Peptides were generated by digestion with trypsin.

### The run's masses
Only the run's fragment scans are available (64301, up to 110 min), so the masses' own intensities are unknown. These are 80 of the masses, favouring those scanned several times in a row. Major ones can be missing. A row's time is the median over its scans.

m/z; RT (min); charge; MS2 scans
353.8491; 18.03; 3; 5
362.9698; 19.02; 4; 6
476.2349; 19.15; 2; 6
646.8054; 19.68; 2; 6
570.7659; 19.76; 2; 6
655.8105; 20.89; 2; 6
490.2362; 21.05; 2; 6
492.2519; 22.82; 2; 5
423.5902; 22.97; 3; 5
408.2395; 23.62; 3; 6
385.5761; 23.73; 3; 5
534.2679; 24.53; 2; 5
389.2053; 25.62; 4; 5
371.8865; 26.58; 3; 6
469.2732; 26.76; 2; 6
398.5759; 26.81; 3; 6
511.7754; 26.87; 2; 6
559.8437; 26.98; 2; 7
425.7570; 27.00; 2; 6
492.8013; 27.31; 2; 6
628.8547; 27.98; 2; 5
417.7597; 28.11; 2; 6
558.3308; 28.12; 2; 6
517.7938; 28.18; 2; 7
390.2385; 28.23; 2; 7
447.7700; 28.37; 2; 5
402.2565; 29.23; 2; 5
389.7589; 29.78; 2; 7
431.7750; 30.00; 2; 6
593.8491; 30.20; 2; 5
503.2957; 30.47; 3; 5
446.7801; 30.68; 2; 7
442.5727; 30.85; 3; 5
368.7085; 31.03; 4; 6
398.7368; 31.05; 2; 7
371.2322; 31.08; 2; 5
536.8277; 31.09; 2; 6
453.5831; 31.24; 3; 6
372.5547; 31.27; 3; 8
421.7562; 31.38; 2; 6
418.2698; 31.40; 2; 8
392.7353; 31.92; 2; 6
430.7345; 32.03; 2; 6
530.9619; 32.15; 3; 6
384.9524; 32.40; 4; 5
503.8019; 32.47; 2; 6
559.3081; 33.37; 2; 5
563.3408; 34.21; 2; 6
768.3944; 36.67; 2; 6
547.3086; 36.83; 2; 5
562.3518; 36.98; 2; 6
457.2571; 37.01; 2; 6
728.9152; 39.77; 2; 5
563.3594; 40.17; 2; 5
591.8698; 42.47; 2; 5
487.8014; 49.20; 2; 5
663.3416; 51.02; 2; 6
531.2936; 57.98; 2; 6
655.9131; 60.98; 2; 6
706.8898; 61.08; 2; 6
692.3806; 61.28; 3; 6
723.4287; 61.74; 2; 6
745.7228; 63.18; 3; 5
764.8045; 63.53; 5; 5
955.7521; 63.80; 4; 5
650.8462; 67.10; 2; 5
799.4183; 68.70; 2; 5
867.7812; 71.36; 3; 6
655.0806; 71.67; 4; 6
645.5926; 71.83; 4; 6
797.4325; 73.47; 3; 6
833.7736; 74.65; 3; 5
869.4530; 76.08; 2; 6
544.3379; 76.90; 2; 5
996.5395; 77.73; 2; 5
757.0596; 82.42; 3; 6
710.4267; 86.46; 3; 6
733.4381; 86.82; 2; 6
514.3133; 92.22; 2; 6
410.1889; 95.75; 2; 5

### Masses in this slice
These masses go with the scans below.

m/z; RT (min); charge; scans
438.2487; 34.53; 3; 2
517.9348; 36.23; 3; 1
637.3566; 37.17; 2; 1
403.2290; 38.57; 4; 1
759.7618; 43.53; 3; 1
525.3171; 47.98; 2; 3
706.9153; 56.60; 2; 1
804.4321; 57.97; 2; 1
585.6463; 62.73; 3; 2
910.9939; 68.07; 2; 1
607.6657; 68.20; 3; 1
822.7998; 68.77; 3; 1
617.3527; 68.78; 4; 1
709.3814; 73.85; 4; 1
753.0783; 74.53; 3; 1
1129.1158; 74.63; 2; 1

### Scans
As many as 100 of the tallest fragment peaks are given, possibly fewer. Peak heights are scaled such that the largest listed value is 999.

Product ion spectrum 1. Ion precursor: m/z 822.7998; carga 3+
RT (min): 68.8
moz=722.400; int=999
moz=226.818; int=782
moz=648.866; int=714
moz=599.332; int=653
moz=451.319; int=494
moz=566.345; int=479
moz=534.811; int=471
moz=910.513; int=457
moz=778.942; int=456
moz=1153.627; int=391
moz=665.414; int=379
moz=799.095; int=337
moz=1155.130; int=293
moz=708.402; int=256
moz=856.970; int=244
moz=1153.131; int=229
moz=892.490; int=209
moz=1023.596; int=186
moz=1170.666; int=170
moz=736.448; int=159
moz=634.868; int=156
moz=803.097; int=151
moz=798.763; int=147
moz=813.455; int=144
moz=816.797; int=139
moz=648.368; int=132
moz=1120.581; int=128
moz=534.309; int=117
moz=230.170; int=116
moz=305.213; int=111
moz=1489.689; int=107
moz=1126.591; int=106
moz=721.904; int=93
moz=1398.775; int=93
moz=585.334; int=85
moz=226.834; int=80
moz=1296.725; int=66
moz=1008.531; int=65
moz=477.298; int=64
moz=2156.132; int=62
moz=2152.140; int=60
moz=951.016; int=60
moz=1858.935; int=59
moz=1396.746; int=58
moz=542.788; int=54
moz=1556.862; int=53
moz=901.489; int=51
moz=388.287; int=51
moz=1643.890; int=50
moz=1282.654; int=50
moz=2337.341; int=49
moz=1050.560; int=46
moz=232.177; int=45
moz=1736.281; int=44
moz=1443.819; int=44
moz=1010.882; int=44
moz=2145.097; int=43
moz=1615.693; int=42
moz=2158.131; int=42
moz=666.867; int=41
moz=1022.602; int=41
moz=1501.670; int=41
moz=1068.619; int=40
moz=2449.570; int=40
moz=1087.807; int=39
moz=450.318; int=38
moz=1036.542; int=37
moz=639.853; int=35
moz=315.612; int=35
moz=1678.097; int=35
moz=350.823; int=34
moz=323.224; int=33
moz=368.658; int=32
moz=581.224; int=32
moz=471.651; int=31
Assigned peaks: whole tag (305.213), y1 (451.319), b3^2+ (477.298), b4^2+ (534.811), y2 (566.345), b5^2+ (599.332), b6^2+ (648.866), y3 (665.414), b7^2+ (722.400), y4 (736.448), b8^2+ (778.942), b9-H2O^2+ (813.455), precursor-H2O^3+ (816.797), b10-H2O^2+ (856.970), b11^2+ (901.489), y6 (910.513), b13^2+ (1008.531), y7 (1023.596), b4 (1068.619), y8 (1170.666), b6 (1296.725), y10 (1398.775), b8 (1556.862)
Top candidate: [+304.2071]-SK[+304.2071]EDEVFLSSAVDK[+304.2071], 99%

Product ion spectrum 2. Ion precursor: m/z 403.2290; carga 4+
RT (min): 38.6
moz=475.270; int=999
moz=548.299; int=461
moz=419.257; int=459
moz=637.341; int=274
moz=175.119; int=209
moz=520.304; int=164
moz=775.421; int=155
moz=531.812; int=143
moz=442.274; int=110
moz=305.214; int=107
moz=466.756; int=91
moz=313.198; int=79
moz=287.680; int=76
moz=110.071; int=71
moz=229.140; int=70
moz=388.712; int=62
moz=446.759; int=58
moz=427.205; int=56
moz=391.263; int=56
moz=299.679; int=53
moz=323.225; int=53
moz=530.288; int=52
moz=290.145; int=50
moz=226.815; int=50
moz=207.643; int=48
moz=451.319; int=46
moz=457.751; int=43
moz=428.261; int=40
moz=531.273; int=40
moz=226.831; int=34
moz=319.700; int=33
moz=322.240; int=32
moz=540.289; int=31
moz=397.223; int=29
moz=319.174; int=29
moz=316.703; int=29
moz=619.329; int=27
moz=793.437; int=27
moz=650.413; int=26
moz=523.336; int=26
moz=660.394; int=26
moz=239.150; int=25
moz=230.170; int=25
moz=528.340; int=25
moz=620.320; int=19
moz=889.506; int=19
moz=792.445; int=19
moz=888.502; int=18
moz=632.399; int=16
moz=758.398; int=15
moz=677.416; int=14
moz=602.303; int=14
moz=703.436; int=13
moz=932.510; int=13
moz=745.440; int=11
Assigned peaks: imm H (110.071), y1 (175.119), y2 (290.145), whole tag (305.214), GVR internal (313.198), y5^2+ (319.174), y6-NH3^2+ (388.712), a1 (391.263), y6^2+ (397.223), b1 (419.257), y3 (427.205), y7^2+ (446.759), y8-NH3^2+ (466.756), y8^2+ (475.270), a2 (520.304), b2-H2O (530.288), b2-NH3 (531.273), y9^2+ (531.812), y4 (540.289), b2 (548.299), y5-H2O (619.329), y5-NH3 (620.320), y5 (637.341), y6 (793.437), y8-NH3 (932.510)
Top candidate: [+304.2071]-NEIGVRPLHDR, 90%

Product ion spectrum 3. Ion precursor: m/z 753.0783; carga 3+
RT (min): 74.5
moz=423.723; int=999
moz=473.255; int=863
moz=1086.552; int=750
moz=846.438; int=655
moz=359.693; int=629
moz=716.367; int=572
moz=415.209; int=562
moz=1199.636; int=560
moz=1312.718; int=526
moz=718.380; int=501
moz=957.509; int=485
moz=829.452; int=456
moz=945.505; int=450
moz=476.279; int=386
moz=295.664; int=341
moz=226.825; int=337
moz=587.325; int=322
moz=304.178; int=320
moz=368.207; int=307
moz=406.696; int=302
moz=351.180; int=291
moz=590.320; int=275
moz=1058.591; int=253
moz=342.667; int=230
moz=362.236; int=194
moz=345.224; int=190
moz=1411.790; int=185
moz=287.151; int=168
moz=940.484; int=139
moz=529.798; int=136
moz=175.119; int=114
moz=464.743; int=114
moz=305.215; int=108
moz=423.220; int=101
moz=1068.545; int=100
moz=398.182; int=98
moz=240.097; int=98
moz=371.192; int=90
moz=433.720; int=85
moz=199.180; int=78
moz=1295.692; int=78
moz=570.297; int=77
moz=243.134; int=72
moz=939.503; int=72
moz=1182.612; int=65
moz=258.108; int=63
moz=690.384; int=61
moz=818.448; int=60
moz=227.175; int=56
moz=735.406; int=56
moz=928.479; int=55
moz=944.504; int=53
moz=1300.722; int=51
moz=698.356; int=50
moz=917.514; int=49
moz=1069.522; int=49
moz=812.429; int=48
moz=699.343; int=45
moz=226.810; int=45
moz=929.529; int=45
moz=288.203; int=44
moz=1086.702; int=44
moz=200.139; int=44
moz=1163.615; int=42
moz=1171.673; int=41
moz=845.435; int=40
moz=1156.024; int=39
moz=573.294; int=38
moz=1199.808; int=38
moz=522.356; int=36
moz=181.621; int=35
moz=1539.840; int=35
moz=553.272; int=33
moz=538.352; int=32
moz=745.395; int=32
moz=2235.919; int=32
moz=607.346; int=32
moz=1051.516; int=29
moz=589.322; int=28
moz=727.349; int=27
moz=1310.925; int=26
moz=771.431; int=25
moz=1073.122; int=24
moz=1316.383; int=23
Assigned peaks: y1 (175.119), LL-CO internal (199.180), LL internal (227.175), EQ-H2O internal (240.097), LE internal (243.134), EQ internal (258.108), y2 (288.203), whole tag (305.215), y3 (345.224), b1 (362.236), LEQ internal (371.192), b2 (476.279), y5-NH3 (570.297), b3-NH3 (573.294), y5 (587.325), b3 (590.320), a4 (690.384), y6-H2O (698.356), y6-NH3 (699.343), y6 (716.367), b4 (718.380), y7-NH3 (812.429), a5 (818.448), y7 (829.452), b5 (846.438), a6 (917.514), b6-NH3 (928.479), y8-H2O (939.503), y8-NH3 (940.484), b6 (945.505), y8 (957.509), b7 (1058.591), y9-H2O (1068.545), y9-NH3 (1069.522), y9 (1086.552), b8 (1171.673), y10-NH3 (1182.612), y10 (1199.636), y11-NH3 (1295.692), b9 (1300.722), y11 (1312.718), y12 (1411.790), y13 (1539.840)
Top candidate: [+304.2071]-GNNQQVLLEQLENQGIR, 99%

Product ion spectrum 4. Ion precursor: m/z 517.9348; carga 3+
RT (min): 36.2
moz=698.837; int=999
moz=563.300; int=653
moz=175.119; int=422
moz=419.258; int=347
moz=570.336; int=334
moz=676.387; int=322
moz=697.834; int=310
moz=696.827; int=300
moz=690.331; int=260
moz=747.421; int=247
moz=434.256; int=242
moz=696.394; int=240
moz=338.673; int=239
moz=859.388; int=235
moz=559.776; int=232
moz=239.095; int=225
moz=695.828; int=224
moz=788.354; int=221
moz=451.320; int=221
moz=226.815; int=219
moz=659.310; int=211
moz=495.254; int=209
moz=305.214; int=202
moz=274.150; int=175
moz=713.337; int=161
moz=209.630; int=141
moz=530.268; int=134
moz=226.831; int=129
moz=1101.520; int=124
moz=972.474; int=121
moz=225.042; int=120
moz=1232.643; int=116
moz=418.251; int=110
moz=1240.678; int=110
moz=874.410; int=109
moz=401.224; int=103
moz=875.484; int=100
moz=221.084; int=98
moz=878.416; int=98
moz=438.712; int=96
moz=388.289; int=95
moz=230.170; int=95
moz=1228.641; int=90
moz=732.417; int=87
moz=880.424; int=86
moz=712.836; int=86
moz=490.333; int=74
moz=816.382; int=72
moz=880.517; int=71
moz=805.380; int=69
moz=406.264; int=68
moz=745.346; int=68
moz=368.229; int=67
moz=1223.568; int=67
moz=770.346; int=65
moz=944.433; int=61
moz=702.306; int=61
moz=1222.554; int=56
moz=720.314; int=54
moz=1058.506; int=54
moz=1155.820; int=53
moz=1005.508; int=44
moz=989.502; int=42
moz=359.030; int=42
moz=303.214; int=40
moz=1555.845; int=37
Assigned peaks: y1 (175.119), y3^2+ (209.630), y4^2+ (274.150), whole tag (305.214), y5^2+ (338.673), y3-NH3 (401.224), a1 (406.264), y3 (418.251), b1 (434.256), y7^2+ (438.712), y8^2+ (495.254), y4-NH3 (530.268), y9^2+ (559.776), b2 (563.300), y5-NH3 (659.310), b3 (676.387), b4 (747.421), y6-NH3 (788.354), y6 (805.380), y7-NH3 (859.388), y8-NH3 (972.474), y8 (989.502), b6 (1005.508), y9-NH3 (1101.520)
Top candidate: [+304.2071]-EELAEEESRR, 99%

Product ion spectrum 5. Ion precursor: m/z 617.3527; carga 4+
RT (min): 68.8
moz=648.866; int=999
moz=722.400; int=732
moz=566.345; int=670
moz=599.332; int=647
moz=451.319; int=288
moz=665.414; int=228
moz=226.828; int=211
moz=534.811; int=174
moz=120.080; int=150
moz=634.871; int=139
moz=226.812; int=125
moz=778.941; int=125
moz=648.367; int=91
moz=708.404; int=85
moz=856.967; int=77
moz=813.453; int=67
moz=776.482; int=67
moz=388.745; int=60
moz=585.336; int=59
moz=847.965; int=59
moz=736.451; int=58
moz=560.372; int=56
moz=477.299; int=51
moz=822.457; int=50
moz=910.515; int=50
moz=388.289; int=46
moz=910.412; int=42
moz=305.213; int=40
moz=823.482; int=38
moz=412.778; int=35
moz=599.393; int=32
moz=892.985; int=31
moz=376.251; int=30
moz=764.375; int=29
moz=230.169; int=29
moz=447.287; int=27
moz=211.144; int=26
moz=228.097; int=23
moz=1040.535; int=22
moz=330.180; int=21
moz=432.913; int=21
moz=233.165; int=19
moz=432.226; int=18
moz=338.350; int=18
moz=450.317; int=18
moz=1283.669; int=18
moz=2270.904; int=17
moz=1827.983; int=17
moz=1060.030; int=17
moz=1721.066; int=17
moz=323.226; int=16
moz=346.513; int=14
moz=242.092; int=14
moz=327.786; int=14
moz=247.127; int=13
Same neutral mass as scan 1, in a different charge state and at about the same time. Shared peaks include scan 1's b6^2+, b7^2+, b8^2+, y1, y2, y3, y4 and y6.
Assigned peaks: imm F (120.080), whole tag (305.213), b2^2+ (412.778), y1 (451.319), b3^2+ (477.299), b4^2+ (534.811), y2 (566.345), b5^2+ (599.332), b6^2+ (648.866), y3 (665.414), b7^2+ (722.400), y4 (736.451), b8^2+ (778.941), b9-H2O^2+ (813.453), b9^2+ (822.457), y5 (823.482), b10-H2O^2+ (856.967), b11-NH3^2+ (892.985), y6 (910.515)
Top candidate: [+304.2071]-SK[+304.2071]EDEVFLSSAVDK[+304.2071], 99%

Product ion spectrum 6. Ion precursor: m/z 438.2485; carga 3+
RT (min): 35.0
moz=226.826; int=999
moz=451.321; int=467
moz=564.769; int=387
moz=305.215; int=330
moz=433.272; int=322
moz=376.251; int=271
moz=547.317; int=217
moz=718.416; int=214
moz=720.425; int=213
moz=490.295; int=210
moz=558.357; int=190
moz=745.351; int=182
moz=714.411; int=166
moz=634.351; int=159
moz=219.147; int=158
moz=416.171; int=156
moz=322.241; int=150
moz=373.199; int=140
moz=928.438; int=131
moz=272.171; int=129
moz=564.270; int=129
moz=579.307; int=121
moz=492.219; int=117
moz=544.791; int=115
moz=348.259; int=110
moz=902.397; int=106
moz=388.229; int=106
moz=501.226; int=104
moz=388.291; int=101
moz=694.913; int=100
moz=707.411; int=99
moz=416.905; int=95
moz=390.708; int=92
Assigned peaks: no ion series assigned
Top candidate: no reliable match

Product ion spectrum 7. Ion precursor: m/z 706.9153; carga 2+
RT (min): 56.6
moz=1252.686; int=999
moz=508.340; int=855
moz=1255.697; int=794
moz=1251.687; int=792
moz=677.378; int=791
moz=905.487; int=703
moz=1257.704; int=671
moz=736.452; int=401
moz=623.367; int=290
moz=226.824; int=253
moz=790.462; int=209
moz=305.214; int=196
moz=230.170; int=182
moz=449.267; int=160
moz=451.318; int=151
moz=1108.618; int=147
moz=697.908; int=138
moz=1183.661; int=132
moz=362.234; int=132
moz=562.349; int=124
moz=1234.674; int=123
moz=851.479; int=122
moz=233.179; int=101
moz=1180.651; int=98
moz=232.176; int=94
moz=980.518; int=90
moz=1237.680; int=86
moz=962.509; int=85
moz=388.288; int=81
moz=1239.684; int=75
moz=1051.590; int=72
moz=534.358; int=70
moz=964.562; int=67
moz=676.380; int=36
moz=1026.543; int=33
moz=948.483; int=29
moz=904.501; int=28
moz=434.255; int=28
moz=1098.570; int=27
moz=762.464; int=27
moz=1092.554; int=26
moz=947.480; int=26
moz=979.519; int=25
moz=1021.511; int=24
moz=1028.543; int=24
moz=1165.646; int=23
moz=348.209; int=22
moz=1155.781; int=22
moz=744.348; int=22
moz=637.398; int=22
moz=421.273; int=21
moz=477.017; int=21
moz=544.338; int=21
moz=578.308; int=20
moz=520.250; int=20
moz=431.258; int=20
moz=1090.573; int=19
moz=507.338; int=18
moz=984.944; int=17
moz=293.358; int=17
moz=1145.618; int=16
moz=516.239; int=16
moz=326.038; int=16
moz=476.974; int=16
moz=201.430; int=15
Assigned peaks: whole tag (305.214), b1 (362.234), a2 (421.273), b2-H2O (431.258), b2 (449.267), y1 (451.318), y2 (508.340), a3 (534.358), b3-H2O (544.338), b3 (562.349), y3 (623.367), b4 (677.378), precursor-H2O^2+ (697.908), y4 (736.452), a5 (762.464), b5 (790.462), y5 (851.479), b6 (905.487), b7 (962.509), y6 (964.562), y7 (1051.590)
Top candidate: [+304.2071]-GSLDIDGK[+304.2071], 99%

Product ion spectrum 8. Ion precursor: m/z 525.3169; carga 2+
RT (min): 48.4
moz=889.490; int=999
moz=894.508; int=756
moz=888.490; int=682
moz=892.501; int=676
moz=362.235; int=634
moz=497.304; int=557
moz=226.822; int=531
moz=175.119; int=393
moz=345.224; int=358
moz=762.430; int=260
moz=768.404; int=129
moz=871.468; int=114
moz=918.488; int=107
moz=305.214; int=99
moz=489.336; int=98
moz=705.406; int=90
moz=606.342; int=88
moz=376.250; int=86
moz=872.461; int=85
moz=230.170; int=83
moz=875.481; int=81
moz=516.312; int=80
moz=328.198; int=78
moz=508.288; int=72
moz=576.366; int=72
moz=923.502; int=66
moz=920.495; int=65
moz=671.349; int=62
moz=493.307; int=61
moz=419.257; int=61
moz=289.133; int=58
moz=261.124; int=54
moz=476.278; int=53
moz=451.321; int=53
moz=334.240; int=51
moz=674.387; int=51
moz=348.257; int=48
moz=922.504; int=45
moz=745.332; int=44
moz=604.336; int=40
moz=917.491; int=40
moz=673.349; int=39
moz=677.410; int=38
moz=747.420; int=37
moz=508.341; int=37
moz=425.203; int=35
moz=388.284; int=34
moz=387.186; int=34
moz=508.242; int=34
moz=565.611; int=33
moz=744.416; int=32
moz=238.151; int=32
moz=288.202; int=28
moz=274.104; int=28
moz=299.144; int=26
Assigned peaks: y1 (175.119), y2 (288.202), whole tag (305.214), y3-NH3 (328.198), y3 (345.224), a1 (348.257), b1 (376.250), b2 (489.336), precursor-H2O^2+ (516.312), b3 (576.366), y6 (674.387), a4 (677.410), b4 (705.406), b5-H2O (744.416), b5 (762.430)
Top candidate: [+304.2071]-ALSEGLR, 70%

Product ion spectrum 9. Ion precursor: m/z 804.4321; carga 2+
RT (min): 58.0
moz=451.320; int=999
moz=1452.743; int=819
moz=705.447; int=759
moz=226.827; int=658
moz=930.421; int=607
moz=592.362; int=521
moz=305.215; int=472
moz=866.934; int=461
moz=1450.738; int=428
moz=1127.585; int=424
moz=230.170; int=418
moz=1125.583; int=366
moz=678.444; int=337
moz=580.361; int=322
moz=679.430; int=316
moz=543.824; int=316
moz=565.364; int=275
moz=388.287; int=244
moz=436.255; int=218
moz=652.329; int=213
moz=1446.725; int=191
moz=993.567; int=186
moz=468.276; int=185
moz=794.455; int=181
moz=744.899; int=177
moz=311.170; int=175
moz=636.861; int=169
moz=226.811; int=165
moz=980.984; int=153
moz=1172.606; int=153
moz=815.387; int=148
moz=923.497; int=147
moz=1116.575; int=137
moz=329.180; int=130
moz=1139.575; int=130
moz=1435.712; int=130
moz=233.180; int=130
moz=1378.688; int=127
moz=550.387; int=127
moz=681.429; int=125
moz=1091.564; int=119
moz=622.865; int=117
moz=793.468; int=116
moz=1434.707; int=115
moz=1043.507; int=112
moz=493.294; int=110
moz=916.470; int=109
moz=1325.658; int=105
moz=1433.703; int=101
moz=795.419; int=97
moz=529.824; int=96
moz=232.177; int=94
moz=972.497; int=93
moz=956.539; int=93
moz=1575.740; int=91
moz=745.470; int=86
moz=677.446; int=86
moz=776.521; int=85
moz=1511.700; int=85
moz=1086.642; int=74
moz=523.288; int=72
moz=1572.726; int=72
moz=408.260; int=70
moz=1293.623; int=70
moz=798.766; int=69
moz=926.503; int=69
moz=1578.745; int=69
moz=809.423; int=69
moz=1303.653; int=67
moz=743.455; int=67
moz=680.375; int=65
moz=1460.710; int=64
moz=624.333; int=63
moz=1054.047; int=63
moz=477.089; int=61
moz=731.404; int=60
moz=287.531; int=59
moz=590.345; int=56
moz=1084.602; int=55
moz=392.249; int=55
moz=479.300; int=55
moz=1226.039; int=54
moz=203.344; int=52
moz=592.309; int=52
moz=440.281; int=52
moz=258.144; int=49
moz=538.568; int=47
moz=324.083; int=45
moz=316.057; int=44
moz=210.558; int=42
Assigned peaks: whole tag (305.215), a1 (408.260), b1 (436.255), y1 (451.320), b2 (523.288), y2 (565.364), a3 (624.333), b3 (652.329), y3 (678.444), y4 (793.468), b4 (815.387), b5 (930.421), y5 (956.539), b6 (1043.507), y7 (1172.606)
Top candidate: [+304.2071]-MSEYDLNK[+304.2071], 99%
Apparently also in the isolation window: [+304.2071]-YK[+304.2071]GEWSEEDVEK[+304.2071]/3 at m/z 804.43, with y2 (580.361), y3 (679.430), y4 (794.455), y5 (923.497), b4 (1086.642), y7 (1139.575), y8 (1325.658)

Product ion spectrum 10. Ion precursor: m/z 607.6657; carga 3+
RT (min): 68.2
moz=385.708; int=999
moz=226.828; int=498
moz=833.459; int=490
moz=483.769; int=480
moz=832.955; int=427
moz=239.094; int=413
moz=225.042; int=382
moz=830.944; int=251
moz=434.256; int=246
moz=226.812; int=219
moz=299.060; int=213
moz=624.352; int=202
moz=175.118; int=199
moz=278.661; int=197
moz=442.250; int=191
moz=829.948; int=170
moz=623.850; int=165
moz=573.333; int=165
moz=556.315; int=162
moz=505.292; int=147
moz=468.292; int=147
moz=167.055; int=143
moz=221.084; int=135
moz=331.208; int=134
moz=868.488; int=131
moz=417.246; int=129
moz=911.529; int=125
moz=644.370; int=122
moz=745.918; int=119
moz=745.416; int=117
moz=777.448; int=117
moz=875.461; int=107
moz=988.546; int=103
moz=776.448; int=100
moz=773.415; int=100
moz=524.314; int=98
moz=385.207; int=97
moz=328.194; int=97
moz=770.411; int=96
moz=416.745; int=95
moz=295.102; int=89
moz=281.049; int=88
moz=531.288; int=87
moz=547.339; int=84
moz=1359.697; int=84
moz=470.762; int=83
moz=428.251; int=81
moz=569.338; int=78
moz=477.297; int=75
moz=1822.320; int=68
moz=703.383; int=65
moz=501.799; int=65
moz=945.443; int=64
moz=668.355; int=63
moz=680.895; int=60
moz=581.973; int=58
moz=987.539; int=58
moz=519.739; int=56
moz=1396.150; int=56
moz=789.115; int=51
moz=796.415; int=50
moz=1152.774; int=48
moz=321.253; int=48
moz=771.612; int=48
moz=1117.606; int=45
Assigned peaks: y1 (175.118), b1 (434.256), a2 (477.297), b2 (505.292), y5 (531.288), y6 (644.370), b3 (668.355), b4 (796.415), y9 (911.529)
Top candidate: [+304.2071]-EAYQNPGILAAVDR, 90%
Apparently also in the isolation window: [+304.2071]-RIEEITAEIEVGR/3 at m/z 607.01, with y3 (331.208), y5 (573.333), y7 (773.415), y9 (987.539)

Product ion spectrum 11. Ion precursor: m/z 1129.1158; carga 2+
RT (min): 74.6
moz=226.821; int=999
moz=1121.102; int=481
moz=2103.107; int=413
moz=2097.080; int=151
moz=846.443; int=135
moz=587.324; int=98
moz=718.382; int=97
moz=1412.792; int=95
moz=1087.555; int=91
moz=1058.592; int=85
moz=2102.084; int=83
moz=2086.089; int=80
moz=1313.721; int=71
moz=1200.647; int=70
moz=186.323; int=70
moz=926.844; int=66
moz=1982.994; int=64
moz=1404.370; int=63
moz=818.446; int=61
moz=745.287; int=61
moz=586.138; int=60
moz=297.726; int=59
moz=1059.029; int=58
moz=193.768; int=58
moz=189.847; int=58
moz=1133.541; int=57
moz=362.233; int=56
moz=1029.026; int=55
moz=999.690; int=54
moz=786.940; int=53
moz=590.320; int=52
The same neutral mass as scan 3, at another charge and at about the same time. The peaks in common include scan 3's b1, b3, b4, b5, b7 and y5.
Assigned peaks: b1 (362.233), y5 (587.324), b3 (590.320), b4 (718.382), a5 (818.446), b5 (846.443), b7 (1058.592)
Top candidate: [+304.2071]-GNNQQVLLEQLENQGIR, 90%

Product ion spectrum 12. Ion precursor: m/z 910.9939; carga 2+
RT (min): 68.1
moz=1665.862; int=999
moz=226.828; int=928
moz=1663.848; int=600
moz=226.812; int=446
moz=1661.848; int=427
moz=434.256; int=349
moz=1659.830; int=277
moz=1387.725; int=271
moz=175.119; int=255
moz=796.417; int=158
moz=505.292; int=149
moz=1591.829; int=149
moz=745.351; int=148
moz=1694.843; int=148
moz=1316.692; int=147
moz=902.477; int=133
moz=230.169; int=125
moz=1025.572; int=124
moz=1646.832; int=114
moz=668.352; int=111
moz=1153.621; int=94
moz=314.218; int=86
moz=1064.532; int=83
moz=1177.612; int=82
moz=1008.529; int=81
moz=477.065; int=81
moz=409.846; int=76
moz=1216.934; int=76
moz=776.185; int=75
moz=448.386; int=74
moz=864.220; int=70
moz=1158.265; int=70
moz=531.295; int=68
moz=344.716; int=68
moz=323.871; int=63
Same neutral mass as scan 10, in a different charge state and at about the same time. The peaks in common include scan 10's b1, b2, b3, b4 and y1.
Assigned peaks: y1 (175.119), b1 (434.256), b2 (505.292), b3 (668.352), b4 (796.417), precursor-NH3^2+ (902.477), y10 (1025.572), b7 (1064.532), y11 (1153.621), b8 (1177.612), y12 (1316.692), y13 (1387.725)
Top candidate: [+304.2071]-EAYQNPGILAAVDR, 99%

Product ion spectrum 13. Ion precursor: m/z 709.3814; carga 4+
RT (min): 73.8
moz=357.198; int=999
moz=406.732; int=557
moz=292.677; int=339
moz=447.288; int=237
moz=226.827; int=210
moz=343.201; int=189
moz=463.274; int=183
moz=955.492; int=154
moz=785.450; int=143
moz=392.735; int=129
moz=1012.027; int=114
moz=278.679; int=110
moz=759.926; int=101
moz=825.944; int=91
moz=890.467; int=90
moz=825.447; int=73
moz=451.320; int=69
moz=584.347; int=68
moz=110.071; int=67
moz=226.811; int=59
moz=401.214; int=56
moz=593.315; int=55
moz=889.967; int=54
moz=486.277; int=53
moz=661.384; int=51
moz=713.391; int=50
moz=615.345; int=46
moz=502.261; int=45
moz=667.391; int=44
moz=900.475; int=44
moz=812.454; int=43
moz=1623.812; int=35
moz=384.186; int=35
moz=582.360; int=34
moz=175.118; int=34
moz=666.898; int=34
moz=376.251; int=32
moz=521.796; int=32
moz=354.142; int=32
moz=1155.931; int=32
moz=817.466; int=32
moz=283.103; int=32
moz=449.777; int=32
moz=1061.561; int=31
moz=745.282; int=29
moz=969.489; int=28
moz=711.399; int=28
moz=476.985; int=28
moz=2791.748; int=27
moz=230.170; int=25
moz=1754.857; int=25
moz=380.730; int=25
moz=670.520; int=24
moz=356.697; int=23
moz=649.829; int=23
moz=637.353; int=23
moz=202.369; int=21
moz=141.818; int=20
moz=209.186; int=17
Assigned peaks: imm H (110.071), y1 (175.118), b3^2+ (292.677), b4^2+ (357.198), b1 (376.251), y3-NH3 (384.186), y3 (401.214), b5^2+ (406.732), b2 (447.288), b6^2+ (463.274), y4 (502.261), b3 (584.347), b8^2+ (593.315), y5 (615.345), b9-H2O^2+ (649.829), y9^2+ (666.898), y6-NH3 (711.399), b4 (713.391), y11^2+ (759.926), y7 (785.450), b5 (812.454), y12^2+ (825.447), y12^2+ isotope (825.944), y13^2+ (889.967), y13^2+ isotope (890.467), y8 (900.475), y14^2+ (955.492), y15^2+ (1012.027), y16^2+ (1061.561)
Top candidate: [+304.2071]-AAHEVLMEMGEK[+304.2071]DGIITPER, 99%

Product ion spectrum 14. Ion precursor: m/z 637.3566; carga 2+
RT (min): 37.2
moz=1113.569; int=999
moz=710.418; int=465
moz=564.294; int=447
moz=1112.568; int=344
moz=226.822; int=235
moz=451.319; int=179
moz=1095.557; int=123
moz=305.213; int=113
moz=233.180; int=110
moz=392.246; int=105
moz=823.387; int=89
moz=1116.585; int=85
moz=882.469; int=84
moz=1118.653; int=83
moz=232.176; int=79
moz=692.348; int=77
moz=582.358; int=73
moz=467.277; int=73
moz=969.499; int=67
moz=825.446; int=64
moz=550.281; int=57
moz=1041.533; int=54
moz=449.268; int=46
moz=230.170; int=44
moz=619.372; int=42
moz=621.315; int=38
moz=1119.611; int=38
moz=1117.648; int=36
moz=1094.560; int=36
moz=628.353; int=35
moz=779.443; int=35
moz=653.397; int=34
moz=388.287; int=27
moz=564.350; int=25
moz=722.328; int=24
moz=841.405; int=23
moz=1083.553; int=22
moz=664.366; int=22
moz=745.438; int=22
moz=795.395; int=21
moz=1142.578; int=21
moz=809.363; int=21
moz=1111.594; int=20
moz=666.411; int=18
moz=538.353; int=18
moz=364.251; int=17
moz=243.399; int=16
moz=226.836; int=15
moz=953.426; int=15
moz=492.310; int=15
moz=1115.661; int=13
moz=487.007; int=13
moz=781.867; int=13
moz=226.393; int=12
Assigned peaks: whole tag (305.213), a1 (364.251), b1 (392.246), b2 (449.268), y1 (451.319), b3 (564.294), y2-H2O (564.350), y2 (582.358), b4 (621.315), precursor-H2O^2+ (628.353), y3 (653.397), b5 (692.348), y4 (710.418), a6 (795.395), b6 (823.387), y5 (825.446), y6 (882.469)
Top candidate: [+304.2071]-SGN[+0.9840]GAMK[+304.2071], 99%

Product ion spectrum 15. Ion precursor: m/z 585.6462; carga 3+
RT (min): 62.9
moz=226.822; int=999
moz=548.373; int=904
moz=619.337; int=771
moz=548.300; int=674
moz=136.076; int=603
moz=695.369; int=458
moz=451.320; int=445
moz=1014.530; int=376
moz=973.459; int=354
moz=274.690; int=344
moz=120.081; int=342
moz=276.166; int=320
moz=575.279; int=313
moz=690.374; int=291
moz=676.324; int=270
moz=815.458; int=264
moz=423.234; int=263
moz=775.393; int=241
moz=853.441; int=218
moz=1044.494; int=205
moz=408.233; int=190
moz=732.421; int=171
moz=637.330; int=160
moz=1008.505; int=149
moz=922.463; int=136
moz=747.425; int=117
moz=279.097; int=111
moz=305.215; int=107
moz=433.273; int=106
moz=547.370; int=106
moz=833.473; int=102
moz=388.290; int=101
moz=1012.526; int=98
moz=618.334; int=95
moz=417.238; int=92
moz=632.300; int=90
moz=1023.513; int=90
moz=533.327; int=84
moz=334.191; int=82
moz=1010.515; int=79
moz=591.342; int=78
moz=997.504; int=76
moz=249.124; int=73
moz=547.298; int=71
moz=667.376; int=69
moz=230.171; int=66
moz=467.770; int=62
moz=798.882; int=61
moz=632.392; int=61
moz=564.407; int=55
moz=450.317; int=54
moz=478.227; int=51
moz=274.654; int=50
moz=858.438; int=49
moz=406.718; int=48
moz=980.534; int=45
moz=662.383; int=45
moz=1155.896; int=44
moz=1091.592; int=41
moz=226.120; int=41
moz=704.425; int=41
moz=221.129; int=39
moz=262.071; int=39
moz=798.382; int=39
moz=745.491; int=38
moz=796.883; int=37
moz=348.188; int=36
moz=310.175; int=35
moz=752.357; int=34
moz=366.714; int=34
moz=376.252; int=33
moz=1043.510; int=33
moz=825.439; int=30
Assigned peaks: imm F (120.081), y2 (276.166), whole tag (305.215), y4 (478.227), b3 (548.300), y5 (575.279), a4 (591.342), b4 (619.337), y6 (676.324), a5 (704.425), b5 (732.421), y7 (775.393), b6-H2O (815.458), b6 (833.473), y8 (922.463), b7 (980.534), y9 (1023.513)
Top candidate: [+304.2071]-GGEAITFVTPSDTR, 99%
Apparently also in the isolation window: [+304.2071]-QDFYDAYPK[+304.2071]/3 at m/z 585.65, with y1 (451.320), y2 (548.373), b3 (695.369), b4 (858.438), b5 (973.459), b6 (1044.494)

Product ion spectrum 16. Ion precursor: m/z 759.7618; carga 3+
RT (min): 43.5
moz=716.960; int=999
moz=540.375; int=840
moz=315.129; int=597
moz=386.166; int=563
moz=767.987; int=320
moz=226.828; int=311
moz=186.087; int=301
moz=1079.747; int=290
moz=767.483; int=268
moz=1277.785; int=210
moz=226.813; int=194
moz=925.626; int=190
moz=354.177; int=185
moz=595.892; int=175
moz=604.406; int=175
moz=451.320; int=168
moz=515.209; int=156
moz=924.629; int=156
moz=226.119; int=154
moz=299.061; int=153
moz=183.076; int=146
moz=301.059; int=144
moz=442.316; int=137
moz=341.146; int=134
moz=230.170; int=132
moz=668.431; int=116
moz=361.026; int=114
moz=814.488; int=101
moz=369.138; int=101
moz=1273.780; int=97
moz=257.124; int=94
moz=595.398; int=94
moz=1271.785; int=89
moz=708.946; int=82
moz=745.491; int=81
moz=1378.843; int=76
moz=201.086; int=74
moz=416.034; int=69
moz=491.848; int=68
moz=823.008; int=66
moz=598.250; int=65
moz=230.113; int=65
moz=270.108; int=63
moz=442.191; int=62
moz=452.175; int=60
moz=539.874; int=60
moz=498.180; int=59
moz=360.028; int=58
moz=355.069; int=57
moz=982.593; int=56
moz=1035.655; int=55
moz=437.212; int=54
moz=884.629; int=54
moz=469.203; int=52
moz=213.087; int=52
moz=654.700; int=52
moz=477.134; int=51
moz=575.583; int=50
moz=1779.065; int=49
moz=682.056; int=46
Assigned peaks: b2-H2O (183.076), AN internal (186.087), b2 (201.086), PQ internal (226.119), TQ internal (230.113), QQ internal (257.124), b3 (315.129), PQQ internal (354.177), b4-NH3 (369.138), b4 (386.166), y2^2+ (442.316), y1 (451.320), y3^2+ (491.848), b5-NH3 (498.180), b5 (515.209), y4^2+ (540.375), y5-NH3^2+ (595.892), b6-H2O (598.250), y5^2+ (604.406), y6^2+ (668.431), y7^2+ (716.960), y8^2+ (767.483), y8^2+ isotope (767.987), PQQPVK[+304.2071] internal (982.593), y4 (1079.747)
Top candidate: [+42.0106]-SANAETQTPQQPVK[+304.2071]K[+304.2071], 99%

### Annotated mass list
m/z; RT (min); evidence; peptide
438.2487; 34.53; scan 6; not assigned
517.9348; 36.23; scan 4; [+304.2071]-EELAEEESRR
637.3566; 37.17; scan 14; [+304.2071]-SGN[+0.9840]GAMK[+304.2071]
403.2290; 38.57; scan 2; [+304.2071]-NEIGVRPLHDR
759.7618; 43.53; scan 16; [+42.0106]-SANAETQTPQQPVK[+304.2071]K[+304.2071]
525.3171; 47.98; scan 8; [+304.2071]-ALSEGLR (uncertain)
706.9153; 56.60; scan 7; [+304.2071]-GSLDIDGK[+304.2071]
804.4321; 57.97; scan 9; [+304.2071]-MSEYDLNK[+304.2071]
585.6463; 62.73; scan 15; [+304.2071]-GGEAITFVTPSDTR
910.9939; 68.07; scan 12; [+304.2071]-EAYQNPGILAAVDR
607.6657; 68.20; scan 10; [+304.2071]-EAYQNPGILAAVDR
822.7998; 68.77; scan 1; [+304.2071]-SK[+304.2071]EDEVFLSSAVDK[+304.2071]
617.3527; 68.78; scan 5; [+304.2071]-SK[+304.2071]EDEVFLSSAVDK[+304.2071]
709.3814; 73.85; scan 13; [+304.2071]-AAHEVLMEMGEK[+304.2071]DGIITPER
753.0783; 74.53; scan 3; [+304.2071]-GNNQQVLLEQLENQGIR
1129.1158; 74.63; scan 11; [+304.2071]-GNNQQVLLEQLENQGIR